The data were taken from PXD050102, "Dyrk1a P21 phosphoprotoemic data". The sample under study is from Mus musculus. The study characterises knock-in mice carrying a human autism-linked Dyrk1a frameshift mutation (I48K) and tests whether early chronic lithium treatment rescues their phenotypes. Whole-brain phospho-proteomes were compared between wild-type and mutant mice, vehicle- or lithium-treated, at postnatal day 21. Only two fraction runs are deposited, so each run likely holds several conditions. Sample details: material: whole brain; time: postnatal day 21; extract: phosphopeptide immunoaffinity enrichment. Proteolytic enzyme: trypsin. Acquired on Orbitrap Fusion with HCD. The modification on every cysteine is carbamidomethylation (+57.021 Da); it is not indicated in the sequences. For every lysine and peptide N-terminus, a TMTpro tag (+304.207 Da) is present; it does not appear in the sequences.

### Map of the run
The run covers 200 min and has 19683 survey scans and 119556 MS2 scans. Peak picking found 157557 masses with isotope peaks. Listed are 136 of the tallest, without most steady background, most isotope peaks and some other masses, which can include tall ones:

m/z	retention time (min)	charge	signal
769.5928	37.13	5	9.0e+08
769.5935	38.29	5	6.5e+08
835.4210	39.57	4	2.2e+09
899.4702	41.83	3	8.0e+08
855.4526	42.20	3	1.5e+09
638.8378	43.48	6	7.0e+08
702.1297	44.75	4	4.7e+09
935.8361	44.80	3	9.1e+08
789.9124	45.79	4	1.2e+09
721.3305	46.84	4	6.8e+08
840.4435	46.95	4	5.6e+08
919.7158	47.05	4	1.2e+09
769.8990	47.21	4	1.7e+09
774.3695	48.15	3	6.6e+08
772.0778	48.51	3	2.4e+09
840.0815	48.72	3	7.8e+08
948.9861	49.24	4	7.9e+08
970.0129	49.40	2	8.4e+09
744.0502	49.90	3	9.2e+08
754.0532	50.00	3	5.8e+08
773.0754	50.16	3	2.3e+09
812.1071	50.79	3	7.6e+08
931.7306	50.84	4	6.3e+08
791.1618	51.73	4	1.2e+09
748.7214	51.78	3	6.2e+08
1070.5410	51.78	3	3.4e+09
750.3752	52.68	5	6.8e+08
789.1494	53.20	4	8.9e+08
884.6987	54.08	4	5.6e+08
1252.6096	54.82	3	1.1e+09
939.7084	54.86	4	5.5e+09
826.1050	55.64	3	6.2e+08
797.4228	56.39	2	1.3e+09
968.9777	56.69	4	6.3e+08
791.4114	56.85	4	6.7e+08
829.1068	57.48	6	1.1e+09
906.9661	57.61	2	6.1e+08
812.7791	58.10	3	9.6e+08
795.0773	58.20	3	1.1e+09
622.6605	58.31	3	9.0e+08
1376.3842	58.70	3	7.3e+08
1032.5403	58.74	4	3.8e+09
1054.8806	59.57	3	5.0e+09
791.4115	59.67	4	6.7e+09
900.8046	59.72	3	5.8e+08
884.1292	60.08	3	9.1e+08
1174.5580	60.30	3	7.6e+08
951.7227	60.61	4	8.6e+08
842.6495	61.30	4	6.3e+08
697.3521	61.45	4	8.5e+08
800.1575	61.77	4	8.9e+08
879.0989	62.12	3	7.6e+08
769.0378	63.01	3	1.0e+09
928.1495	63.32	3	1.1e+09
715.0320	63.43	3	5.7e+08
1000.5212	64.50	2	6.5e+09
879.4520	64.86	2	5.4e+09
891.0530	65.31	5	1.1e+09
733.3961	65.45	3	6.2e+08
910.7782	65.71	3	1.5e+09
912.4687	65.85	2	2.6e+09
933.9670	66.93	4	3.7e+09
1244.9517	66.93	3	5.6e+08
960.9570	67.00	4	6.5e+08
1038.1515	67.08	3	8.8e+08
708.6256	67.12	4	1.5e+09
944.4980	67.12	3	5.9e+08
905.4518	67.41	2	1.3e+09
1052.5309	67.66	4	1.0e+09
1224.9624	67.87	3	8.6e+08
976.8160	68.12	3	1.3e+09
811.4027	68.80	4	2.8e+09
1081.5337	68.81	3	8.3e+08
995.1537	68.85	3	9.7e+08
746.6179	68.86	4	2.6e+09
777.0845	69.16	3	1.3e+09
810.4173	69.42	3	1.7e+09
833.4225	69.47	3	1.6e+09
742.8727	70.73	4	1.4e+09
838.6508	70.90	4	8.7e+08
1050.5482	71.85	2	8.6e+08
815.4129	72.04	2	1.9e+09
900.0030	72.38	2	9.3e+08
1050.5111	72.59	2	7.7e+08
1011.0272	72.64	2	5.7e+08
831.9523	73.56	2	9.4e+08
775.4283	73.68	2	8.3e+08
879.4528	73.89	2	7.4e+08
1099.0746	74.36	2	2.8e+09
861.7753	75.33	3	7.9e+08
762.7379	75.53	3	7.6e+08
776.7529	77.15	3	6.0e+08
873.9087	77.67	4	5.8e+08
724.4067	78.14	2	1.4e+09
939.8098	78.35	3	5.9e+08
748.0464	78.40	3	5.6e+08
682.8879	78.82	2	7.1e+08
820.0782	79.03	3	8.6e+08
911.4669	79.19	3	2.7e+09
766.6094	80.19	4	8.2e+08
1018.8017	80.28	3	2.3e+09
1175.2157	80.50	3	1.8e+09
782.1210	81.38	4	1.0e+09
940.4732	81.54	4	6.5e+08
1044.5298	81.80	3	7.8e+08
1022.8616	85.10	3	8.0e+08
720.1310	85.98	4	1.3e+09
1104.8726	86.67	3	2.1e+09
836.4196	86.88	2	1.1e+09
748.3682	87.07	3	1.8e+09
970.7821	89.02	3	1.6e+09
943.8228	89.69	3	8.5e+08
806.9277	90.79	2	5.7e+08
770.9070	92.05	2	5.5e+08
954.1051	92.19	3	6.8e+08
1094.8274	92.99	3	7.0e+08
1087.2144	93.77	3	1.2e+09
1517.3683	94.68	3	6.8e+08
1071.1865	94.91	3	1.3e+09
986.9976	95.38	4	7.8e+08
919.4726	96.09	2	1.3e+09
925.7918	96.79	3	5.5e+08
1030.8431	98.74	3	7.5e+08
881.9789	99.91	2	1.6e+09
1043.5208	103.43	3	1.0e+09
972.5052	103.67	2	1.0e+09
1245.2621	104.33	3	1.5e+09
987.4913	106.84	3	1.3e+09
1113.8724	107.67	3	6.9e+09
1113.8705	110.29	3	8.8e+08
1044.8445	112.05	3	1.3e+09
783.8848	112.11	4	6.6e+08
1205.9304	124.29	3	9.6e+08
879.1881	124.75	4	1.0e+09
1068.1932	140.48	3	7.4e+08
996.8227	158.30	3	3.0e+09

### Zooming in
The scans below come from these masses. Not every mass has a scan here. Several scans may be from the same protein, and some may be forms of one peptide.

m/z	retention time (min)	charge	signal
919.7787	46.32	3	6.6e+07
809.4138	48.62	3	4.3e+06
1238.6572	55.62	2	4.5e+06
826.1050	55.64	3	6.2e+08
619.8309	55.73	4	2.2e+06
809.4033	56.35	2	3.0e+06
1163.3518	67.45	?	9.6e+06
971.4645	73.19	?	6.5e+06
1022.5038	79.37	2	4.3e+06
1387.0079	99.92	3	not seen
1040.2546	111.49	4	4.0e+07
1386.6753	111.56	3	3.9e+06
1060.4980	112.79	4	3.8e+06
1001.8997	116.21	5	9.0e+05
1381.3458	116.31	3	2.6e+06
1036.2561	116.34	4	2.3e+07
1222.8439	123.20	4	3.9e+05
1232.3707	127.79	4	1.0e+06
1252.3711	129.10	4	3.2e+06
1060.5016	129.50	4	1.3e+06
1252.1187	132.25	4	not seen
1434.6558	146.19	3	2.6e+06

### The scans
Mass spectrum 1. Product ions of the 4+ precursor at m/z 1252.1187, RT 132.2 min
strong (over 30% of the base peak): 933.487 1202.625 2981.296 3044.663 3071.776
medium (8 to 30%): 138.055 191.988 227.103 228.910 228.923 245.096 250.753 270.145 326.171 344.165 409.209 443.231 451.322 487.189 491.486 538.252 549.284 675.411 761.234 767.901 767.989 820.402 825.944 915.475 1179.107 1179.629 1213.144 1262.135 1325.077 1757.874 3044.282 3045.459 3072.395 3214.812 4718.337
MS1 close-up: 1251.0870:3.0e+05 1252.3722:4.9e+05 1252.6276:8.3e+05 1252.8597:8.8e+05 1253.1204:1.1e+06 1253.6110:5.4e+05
Peptide call: not identified

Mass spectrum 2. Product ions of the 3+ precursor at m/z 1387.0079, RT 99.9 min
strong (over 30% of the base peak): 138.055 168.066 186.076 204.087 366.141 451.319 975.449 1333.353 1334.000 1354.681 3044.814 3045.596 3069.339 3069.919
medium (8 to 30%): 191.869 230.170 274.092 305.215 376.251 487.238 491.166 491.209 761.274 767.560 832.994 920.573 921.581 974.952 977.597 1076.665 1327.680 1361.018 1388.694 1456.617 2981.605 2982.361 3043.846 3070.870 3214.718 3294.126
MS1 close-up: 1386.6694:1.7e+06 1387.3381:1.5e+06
Peptide call: AEETGMSSEDDGLPRS[Phospho]PPEM[Oxidation]SLLHDVGPGTTIK isolated at M+1
Confidence: 0.45
Labelled peaks:
451.319  y1
975.449  b16-H3PO4²⁺ 13C
1076.665  y8
977.597  y7
305.215  intact tag
921.581  y6 13C
920.573  y6
974.952  b16-H3PO4²⁺
376.251  b1
1456.617  b11

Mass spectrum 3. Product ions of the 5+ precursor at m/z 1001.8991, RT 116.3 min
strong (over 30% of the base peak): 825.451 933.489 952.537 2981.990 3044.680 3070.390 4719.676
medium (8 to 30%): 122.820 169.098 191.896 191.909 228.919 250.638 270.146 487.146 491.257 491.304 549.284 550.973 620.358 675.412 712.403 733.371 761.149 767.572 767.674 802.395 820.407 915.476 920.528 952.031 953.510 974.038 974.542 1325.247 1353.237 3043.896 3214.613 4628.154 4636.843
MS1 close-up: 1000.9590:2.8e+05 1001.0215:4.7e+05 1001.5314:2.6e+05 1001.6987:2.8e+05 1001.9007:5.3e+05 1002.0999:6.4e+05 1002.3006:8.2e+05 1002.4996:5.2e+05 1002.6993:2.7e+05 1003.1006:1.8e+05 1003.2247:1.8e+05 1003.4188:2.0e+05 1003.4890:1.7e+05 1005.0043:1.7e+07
Peptide call: DEPSSLPAT[Phospho]PEVTEPM[Oxidation]VVSVPSLES[Phospho]PSLPESSPNHILHSK
Confidence: 0.25
Alternative assignments: DEPSSLPAT[Phospho]PEVTEPM[Oxidation]VVSVPS[Phospho]LESPSLPESSPNHILHSK, probability 0.05; DEPSSLPAT[Phospho]PEVTEPM[Oxidation]VVS[Phospho]VPSLESPSLPESSPNHILHSK, probability 0.05; DEPSSLPATPEVTEPM[Oxidation]VVS[Phospho]VPSLES[Phospho]PSLPESSPNHILHSK, probability 0.05
Same sequence; the site is what is uncertain.
Labelled peaks (top candidate):
825.451  y12²⁺
933.489  b6
802.395  b5-H2O
974.542  y15²⁺ 13C
549.284  b2
820.407  b5
675.412  y3
712.403  y10²⁺
733.371  b4
974.038  y15²⁺
915.476  b6-H2O

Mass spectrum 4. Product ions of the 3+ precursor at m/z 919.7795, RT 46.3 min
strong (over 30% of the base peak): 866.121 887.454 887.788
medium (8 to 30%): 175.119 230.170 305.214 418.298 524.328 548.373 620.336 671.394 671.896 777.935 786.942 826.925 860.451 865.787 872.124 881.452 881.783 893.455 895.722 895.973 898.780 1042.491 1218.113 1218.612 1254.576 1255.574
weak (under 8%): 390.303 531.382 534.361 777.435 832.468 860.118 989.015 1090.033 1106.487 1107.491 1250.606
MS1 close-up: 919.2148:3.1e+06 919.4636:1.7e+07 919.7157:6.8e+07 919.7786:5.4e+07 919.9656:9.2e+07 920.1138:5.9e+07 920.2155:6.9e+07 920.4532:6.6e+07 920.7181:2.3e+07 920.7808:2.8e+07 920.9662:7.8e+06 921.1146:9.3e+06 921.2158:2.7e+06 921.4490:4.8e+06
Peptide call: ILVSSSRPQS[Phospho]PDHM[Oxidation]SDASISSR
Confidence: 0.80
Labelled peaks:
671.896  b10-H3PO4²⁺ 13C
620.336  y6
671.394  b10-H3PO4²⁺
418.298  b1
1042.491  y10-CH4SO
305.214  intact tag
1255.574  y12-CH4SO 13C
1254.576  y12-CH4SO
524.328  b7²⁺
175.119  y1
777.435  b12-H3PO4²⁺
1107.491  y10 13C
1106.487  y10
531.382  b2
390.303  a1

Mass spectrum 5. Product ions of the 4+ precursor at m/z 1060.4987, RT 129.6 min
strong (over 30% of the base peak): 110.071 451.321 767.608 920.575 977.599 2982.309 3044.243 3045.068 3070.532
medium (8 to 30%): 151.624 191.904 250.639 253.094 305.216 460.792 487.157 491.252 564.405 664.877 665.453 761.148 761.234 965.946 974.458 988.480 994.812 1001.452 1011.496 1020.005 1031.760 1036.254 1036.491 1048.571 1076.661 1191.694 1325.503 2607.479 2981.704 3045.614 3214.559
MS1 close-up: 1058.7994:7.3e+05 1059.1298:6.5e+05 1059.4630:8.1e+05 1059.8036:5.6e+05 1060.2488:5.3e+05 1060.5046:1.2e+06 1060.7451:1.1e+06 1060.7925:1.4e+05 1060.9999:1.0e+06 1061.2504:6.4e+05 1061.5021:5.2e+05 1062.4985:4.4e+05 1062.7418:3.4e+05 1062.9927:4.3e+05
Peptide call: AEET[Phospho]GM[Oxidation]SSEDDGLPRS[Phospho]PPEMSLLHDVGPGTTIK isolated at M+1
Confidence: 0.30
Alternative assignments: AEETGM[Oxidation]S[Phospho]SEDDGLPRS[Phospho]PPEMSLLHDVGPGTTIK isolated at M+1, probability 0.20; AEETGM[Oxidation]SS[Phospho]EDDGLPRS[Phospho]PPEMSLLHDVGPGTTIK isolated at M+1, probability 0.15; AEET[Phospho]GM[Oxidation]SS[Phospho]EDDGLPRSPPEMSLLHDVGPGTTIK isolated at M+1, probability 0.05
Same sequence; the site is what is uncertain.
Labelled peaks (top candidate):
977.599  y7
451.321  y1
920.575  y6
110.071  imm H
665.453  y3
564.405  y2
1191.694  y9
305.216  intact tag
460.792  y6²⁺
1076.661  y8
664.877  y10²⁺
1048.571  y17²⁺

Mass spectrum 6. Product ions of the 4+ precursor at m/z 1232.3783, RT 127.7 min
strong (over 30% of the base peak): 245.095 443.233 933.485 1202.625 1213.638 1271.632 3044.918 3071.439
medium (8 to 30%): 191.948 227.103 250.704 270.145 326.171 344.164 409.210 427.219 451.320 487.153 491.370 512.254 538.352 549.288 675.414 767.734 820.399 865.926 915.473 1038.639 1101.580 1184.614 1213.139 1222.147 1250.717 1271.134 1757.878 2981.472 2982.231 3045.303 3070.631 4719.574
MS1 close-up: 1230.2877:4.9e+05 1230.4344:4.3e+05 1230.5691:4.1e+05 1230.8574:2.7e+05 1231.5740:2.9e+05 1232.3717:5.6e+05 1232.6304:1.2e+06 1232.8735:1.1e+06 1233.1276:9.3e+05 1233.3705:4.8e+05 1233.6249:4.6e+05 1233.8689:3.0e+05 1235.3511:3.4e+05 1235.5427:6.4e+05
Peptide call: DEPSSLPATPEVTEPM[Oxidation]VVSVPSLES[Phospho]PSLPESSPN[Deamidated]HILHSK
Confidence: 0.90
Labelled peaks:
933.485  b6
1202.625  b9
443.233  PM[Oxidation]VV internal
245.095  PM[Oxidation] internal
1271.632  y20²⁺ 13C
1222.147  y20-H3PO4²⁺
344.164  PM[Oxidation]V internal
1101.580  b8
1757.878  b14
915.473  b6-H2O
227.103  EP internal
451.320  y1
820.399  b5
1271.134  y20²⁺
549.288  b2
538.352  y2
270.145  PAT internal
1184.614  b9-H2O
427.219  TPEV internal
1250.717  y8
1038.639  y6
326.171  PEV internal
675.414  y3

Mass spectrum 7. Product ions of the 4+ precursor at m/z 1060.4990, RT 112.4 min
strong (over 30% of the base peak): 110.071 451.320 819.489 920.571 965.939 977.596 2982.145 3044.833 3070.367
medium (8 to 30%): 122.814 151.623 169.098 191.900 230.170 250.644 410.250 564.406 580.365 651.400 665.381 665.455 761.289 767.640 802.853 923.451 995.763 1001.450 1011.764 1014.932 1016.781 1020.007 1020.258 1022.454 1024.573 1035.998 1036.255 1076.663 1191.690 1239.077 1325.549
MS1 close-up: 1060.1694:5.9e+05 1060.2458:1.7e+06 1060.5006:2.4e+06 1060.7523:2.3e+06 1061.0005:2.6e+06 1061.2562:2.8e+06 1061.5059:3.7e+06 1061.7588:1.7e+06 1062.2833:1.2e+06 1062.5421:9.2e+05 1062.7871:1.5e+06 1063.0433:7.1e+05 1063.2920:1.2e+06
Peptide call: AEETGMSS[Phospho]EDDGLPRS[Phospho]PPEM[Oxidation]SLLHDVGPGTTIK isolated at M+1
Confidence: 0.45
Alternative assignments: AEETGMS[Phospho]SEDDGLPRS[Phospho]PPEM[Oxidation]SLLHDVGPGTTIK isolated at M+1, probability 0.30; AEET[Phospho]GMSSEDDGLPRS[Phospho]PPEM[Oxidation]SLLHDVGPGTTIK isolated at M+1, probability 0.05
Same sequence; the site is what is uncertain.
Labelled peaks (top candidate):
451.320  y1
977.596  y7
920.571  y6
110.071  imm H
1191.690  y9
1076.663  y8
665.455  y3
564.406  y2
923.451  b6
1014.932  b16-H3PO4²⁺

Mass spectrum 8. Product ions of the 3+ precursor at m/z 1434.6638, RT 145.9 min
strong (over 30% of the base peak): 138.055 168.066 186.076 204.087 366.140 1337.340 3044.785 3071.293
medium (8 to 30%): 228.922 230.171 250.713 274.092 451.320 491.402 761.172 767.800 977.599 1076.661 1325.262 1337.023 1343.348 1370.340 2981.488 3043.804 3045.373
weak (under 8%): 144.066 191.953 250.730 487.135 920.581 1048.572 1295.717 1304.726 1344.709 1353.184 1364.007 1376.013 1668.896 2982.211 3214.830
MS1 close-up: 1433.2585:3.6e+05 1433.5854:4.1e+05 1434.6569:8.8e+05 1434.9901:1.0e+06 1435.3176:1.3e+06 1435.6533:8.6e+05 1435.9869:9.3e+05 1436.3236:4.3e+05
Peptide call: AEET[Phospho]GMS[Phospho]SEDDGLPRS[Phospho]PPEMSLLHDVGPGTTIK
Confidence: 0.15
Alternative assignments: AEET[Phospho]GMSS[Phospho]EDDGLPRS[Phospho]PPEMSLLHDVGPGTTIK, probability 0.15; AEETGMS[Phospho]S[Phospho]EDDGLPRS[Phospho]PPEMSLLHDVGPGTTIK, probability 0.15
Same sequence; the site is what is uncertain.
Labelled peaks (top candidate):
451.320  y1
977.599  y7
1076.661  y8
920.581  y6
1048.572  y17²⁺

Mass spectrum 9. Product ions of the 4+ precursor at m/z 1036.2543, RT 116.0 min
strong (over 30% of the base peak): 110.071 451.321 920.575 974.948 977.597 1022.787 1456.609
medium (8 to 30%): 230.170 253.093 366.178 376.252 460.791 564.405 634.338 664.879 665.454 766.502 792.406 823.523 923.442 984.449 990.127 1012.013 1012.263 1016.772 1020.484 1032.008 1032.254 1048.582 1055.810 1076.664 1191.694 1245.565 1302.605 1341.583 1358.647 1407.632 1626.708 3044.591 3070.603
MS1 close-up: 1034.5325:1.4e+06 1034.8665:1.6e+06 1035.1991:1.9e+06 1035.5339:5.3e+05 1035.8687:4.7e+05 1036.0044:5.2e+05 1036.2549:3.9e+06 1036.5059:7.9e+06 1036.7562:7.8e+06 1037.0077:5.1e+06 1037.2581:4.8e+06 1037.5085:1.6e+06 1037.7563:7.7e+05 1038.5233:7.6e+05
Peptide call: AEETGMSSEDDGLPRS[Phospho]PPEMSLLHDVGPGTTIK
Confidence: 0.98
Labelled peaks:
977.597  y7
974.948  b16-H3PO4²⁺
920.575  y6
451.321  y1
110.071  imm H
1022.787  b25³⁺
1456.609  b11
665.454  y3
1191.694  y9
1076.664  y8
1048.582  y17²⁺
664.879  y10²⁺
253.093  HD internal
564.405  y2
984.449  b24³⁺
1341.583  b10
1407.632  b23²⁺
1358.647  b23-H3PO4²⁺
923.442  b6
376.252  b1
1055.810  b26³⁺
766.502  y4
1032.008  precursor-NH3⁴⁺
792.406  b5
1032.254  precursor-NH3⁴⁺ 13C
1626.708  b13
634.338  b3
823.523  y5
1245.565  b21-H3PO4²⁺
366.178  LHD internal
460.791  y6²⁺

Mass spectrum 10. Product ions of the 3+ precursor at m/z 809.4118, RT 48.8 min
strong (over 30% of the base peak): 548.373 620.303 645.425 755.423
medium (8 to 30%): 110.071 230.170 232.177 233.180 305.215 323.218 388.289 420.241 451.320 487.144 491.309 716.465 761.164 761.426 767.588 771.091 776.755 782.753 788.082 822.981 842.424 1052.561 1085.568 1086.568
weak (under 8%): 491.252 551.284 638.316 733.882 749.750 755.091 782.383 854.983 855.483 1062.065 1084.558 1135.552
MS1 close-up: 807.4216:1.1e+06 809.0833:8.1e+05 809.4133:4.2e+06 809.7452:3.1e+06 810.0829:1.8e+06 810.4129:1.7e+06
Peptide call: DMS[Phospho]PSKDNM[Oxidation]APPK
Confidence: 0.90
Alternative assignments: DMSPS[Phospho]KDNM[Oxidation]APPK, probability 0.10
Same sequence; the site is what is uncertain.
Labelled peaks (top candidate):
645.425  y3
620.303  b3-H3PO4
548.373  y2
451.320  y1
420.241  b1
305.215  intact tag
822.981  y10-CH4SO²⁺
716.465  y4
776.755  precursor-H3PO4³⁺
788.082  precursor-CH4SO³⁺
842.424  b10-H3PO4²⁺
323.218  y3²⁺
855.483  y10²⁺ 13C
854.983  y10²⁺
551.284  b2
782.383  b8²⁺

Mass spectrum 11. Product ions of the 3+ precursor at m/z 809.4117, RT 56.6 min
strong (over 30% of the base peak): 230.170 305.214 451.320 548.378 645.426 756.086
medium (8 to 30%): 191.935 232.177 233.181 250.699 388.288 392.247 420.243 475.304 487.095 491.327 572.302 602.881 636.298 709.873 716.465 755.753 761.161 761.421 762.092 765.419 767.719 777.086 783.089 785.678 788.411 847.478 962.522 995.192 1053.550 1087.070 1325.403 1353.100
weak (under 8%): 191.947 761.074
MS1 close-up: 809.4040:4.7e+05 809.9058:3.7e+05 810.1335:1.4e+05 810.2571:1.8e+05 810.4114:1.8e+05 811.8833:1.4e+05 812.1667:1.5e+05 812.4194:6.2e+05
Same precursor as scan 10, but 8 min later. A modification may sit on another residue here, which would move the fragments between the two sites. Shared peaks include that scan's b1, y1, y2, y3 and y4.
Peptide call: DM[Oxidation]S[Phospho]PSKDNMAPPK
Confidence: 0.90
Alternative assignments: DM[Oxidation]SPS[Phospho]KDNMAPPK, probability 0.05
Same sequence; the site is what is uncertain.
Labelled peaks (top candidate):
645.426  y3
451.320  y1
305.214  intact tag
548.378  y2
636.298  b3-H3PO4
420.243  b1
716.465  y4
392.247  a1

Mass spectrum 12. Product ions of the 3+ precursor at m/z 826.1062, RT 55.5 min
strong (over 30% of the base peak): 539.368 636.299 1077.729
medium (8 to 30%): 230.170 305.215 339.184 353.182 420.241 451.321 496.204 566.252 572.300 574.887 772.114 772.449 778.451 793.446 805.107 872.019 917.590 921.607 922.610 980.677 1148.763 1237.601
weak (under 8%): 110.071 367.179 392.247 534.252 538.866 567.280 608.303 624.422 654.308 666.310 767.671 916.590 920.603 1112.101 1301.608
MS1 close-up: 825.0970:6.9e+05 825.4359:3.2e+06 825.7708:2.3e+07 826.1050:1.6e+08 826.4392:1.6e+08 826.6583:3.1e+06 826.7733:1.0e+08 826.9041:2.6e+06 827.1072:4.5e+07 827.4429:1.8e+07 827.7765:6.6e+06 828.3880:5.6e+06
Peptide call: DM[Oxidation]S[Phospho]PPEGDVAPPKK
Confidence: 0.99
Labelled peaks:
539.368  y4²⁺
1077.729  y4
636.299  b3-H3PO4
872.019  y11²⁺
420.241  b1
980.677  y3
451.321  y1
793.446  precursor-H3PO4³⁺
574.887  y5²⁺
496.204  PPEGD internal
1148.763  y5
305.215  intact tag
392.247  a1
1301.608  b10-H3PO4
624.422  y6²⁺
567.280  b2

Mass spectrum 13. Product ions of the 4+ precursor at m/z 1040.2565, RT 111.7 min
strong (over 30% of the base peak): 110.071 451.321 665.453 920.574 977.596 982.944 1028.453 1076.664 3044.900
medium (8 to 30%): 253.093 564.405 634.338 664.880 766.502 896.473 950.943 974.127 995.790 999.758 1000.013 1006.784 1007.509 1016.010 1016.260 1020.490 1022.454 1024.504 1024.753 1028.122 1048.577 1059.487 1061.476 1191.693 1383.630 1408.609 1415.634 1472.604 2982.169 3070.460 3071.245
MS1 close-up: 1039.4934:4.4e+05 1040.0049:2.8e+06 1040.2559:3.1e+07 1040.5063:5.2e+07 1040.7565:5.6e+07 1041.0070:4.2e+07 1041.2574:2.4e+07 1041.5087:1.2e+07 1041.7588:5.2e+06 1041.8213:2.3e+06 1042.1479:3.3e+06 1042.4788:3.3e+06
Compared with scan 9, this peptide measures about 16.01 Da heavier. The peaks in common include scan 9's y3, y4, y6, y7, y8, y9, y10²⁺ and y17²⁺. Shifted by that mass, divided by the ion's charge: scan 9's b11 to 1472.604, b23²⁺ to 1415.634, b25³⁺ to 1028.122.
Peptide call: AEETGM[Oxidation]SSEDDGLPRS[Phospho]PPEMSLLHDVGPGTTIK
Confidence: 0.90
Labelled peaks:
977.596  y7
920.574  y6
110.071  imm H
451.321  y1
1028.453  b25³⁺ 13C
982.944  b16-H3PO4²⁺
1076.664  y8
665.453  y3
1048.577  y17²⁺
664.880  y10²⁺
1191.693  y9
253.093  HD internal
564.405  y2
1028.122  b25³⁺
1472.604  b11
766.502  y4
1408.609  b11-CH4SO
634.338  b3
1415.634  b23²⁺

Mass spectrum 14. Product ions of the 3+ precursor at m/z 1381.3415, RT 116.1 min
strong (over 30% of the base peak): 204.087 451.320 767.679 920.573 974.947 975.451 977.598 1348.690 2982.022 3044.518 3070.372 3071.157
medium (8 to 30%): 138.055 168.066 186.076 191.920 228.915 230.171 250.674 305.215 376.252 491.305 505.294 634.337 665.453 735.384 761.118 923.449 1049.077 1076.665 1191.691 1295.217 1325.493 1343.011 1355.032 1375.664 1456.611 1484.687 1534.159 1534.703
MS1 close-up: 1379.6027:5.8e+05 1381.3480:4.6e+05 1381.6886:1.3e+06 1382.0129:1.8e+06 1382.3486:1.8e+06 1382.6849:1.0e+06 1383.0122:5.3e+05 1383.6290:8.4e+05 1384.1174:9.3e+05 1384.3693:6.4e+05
Same neutral mass as scan 9, in a different charge state and at about the same time. Shared peaks include scan 9's b6, b11, y1, y3, y6, y7, y8 and y9.
Peptide call: AEETGMSSEDDGLPRS[Phospho]PPEMSLLHDVGPGTTIK
Confidence: 0.85
Labelled peaks:
451.320  y1
975.451  b16-H3PO4²⁺ 13C
977.598  y7
1348.690  precursor-H3PO4³⁺
920.573  y6
974.947  b16-H3PO4²⁺
1076.665  y8
1456.611  b11
305.215  intact tag
1191.691  y9
1484.687  b25-H3PO4²⁺
665.453  y3
634.337  b3
505.294  b2
376.252  b1
735.384  b4
923.449  b6
1375.664  precursor-NH3³⁺

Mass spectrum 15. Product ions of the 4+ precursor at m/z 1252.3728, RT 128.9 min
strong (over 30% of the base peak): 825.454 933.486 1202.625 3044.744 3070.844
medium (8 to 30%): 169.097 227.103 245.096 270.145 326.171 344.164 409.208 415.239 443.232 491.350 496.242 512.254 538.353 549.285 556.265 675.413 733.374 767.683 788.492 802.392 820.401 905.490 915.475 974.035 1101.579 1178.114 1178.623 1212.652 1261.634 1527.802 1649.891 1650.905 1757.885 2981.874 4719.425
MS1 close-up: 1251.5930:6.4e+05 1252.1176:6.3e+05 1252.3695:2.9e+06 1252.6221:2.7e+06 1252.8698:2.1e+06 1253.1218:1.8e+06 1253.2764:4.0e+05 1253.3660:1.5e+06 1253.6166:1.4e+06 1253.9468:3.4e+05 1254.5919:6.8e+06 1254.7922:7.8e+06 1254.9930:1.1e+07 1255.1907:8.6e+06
Peptide call: DEPSSLPATPEVTEPM[Oxidation]VVSVPS[Phospho]LES[Phospho]PSLPESSPNHILHSK isolated at M+1
Confidence: 0.75
Alternative assignments: DEPSSLPATPEVTEPM[Oxidation]VVS[Phospho]VPSLES[Phospho]PSLPESSPNHILHSK isolated at M+1, probability 0.05
Same sequence; the site is what is uncertain.
Labelled peaks (top candidate):
933.486  b6
1202.625  b9
825.454  y12²⁺
820.401  b5
227.103  EP internal
245.096  PM[Oxidation] internal
974.035  y15²⁺
270.145  PAT internal
443.232  PM[Oxidation]VV internal
344.164  PM[Oxidation]V internal
915.475  b6-H2O
549.285  b2
1261.634  y20-H3PO4²⁺
1101.579  b8
802.392  b5-H2O
1757.885  b14
326.171  PEV internal
1650.905  y12 13C
1527.802  b12
169.097  PA internal
1649.891  y12
905.490  a6
538.353  y2
675.413  y3
788.492  y4
733.374  b4
496.242  PATPE internal
556.265  PEVTE internal

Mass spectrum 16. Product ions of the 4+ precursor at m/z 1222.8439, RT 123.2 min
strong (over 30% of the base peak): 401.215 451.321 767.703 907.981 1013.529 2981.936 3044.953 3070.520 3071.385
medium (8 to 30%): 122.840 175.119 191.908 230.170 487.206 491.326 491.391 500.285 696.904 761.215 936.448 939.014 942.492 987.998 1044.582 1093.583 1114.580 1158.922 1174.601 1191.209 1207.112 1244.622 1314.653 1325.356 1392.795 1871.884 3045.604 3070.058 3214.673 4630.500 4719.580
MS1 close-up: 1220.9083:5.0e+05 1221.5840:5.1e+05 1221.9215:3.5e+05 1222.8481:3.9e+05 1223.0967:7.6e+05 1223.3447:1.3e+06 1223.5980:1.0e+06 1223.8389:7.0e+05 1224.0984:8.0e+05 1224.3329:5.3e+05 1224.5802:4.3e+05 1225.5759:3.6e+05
Peptide call: SQKEELS[Phospho]PGGLCPLVESTSEEAPCGSGVAETPLSTDVPER
Confidence: 0.70
Alternative assignments: S[Phospho]QKEELSPGGLCPLVESTSEEAPCGSGVAETPLSTDVPER, probability 0.20
Same sequence; the site is what is uncertain.
Labelled peaks (top candidate):
401.215  y3
1013.529  y9
907.981  b11²⁺
1314.653  y12
696.904  b7-H3PO4²⁺
500.285  y4
939.014  b12-H3PO4²⁺
987.998  b12²⁺
1392.795  b7-H3PO4
936.448  y18²⁺
1114.580  y10
1871.884  y18
175.119  y1
1207.112  b16²⁺

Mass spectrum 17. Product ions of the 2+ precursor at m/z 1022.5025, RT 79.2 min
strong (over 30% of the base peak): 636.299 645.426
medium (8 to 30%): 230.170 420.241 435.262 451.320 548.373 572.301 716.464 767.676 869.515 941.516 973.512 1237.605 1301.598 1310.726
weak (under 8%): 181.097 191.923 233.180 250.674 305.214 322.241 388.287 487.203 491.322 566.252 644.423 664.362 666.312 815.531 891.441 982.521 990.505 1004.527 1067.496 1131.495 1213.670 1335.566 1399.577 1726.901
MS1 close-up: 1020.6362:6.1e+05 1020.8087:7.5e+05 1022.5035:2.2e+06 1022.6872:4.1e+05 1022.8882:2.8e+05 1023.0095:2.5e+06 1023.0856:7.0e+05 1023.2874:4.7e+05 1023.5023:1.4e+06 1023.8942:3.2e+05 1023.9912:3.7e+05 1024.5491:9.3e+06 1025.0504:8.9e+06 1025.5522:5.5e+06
Compared with scan 12, the neutral mass is about 432.31 Da lighter. Shared peaks include that scan's b1 and y1. Shifted by that mass: scan 12's y3 to 548.373 (y2 here), y4 to 645.426 (y3 here), y5 to 716.464 (y4 here).
Peptide call: DM[Oxidation]S[Phospho]PPEGDVAPPK
Confidence: 0.99
Labelled peaks:
645.426  y3
636.299  b3-H3PO4
451.320  y1
1310.726  y10
420.241  b1
973.512  precursor-H3PO4²⁺
716.464  y4
548.373  y2
1301.598  b10-H3PO4
305.214  intact tag
990.505  precursor-CH4SO²⁺
1399.577  b10
1213.670  y9
815.531  y5
1131.495  b8-H3PO4

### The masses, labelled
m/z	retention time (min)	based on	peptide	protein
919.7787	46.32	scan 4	ILVSSSRPQS[Phospho]PDHM[Oxidation]SDASISSR (uncertain)	Cracdl, if the peptide is right
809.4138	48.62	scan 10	DMS[Phospho]PSKDNM[Oxidation]APPK (site uncertain)	Cracdl
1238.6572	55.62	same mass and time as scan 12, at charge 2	DM[Oxidation]S[Phospho]PPEGDVAPPKK	Cracdl
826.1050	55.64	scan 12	DM[Oxidation]S[Phospho]PPEGDVAPPKK	Cracdl
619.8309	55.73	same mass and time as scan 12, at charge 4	DM[Oxidation]S[Phospho]PPEGDVAPPKK	Cracdl
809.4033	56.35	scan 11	DM[Oxidation]S[Phospho]PSKDNMAPPK (site uncertain)	Cracdl
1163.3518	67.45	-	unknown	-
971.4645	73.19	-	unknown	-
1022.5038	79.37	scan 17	DM[Oxidation]S[Phospho]PPEGDVAPPK	Cracdl
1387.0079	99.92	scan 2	AEETGMSSEDDGLPRS[Phospho]PPEM[Oxidation]SLLHDVGPGTTIK isolated at M+1 (only a guess)	Cracdl, if the peptide is right
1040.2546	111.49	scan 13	AEETGM[Oxidation]SSEDDGLPRS[Phospho]PPEMSLLHDVGPGTTIK	Cracdl
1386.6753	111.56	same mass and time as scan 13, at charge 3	AEETGM[Oxidation]SSEDDGLPRS[Phospho]PPEMSLLHDVGPGTTIK	Cracdl
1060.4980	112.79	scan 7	AEETGMSS[Phospho]EDDGLPRS[Phospho]PPEM[Oxidation]SLLHDVGPGTTIK isolated at M+1 (only a guess)	Cracdl, if the peptide is right
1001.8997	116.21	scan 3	DEPSSLPAT[Phospho]PEVTEPM[Oxidation]VVSVPSLES[Phospho]PSLPESSPNHILHSK (only a guess)	Cracdl, if the peptide is right
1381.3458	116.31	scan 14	AEETGMSSEDDGLPRS[Phospho]PPEMSLLHDVGPGTTIK	Cracdl
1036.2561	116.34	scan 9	AEETGMSSEDDGLPRS[Phospho]PPEMSLLHDVGPGTTIK	Cracdl
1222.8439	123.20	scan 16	SQKEELS[Phospho]PGGLCPLVESTSEEAPCGSGVAETPLSTDVPER (site uncertain)	Cracdl
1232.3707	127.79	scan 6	DEPSSLPATPEVTEPM[Oxidation]VVSVPSLES[Phospho]PSLPESSPN[Deamidated]HILHSK	Cracdl
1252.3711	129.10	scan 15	DEPSSLPATPEVTEPM[Oxidation]VVSVPS[Phospho]LES[Phospho]PSLPESSPNHILHSK isolated at M+1 (site uncertain)	Cracdl
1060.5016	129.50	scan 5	AEET[Phospho]GM[Oxidation]SSEDDGLPRS[Phospho]PPEMSLLHDVGPGTTIK isolated at M+1 (only a guess)	Cracdl, if the peptide is right
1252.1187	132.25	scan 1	unknown	-
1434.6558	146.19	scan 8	AEET[Phospho]GMS[Phospho]SEDDGLPRS[Phospho]PPEMSLLHDVGPGTTIK (only a guess)	Cracdl, if the peptide is right

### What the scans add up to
- Scans 6, 9, 10, 11, 12, 13, 14, 15, 16 and 17: 6 peptides of Capping protein inhibiting regulator of actin like (Cracdl, E9Q3M9). These scans cover residues 147-179, 334-413, 463-475 and 505-518 of its 1175 residues. Scans 2, 3, 4, 5, 7 and 8 may belong here too.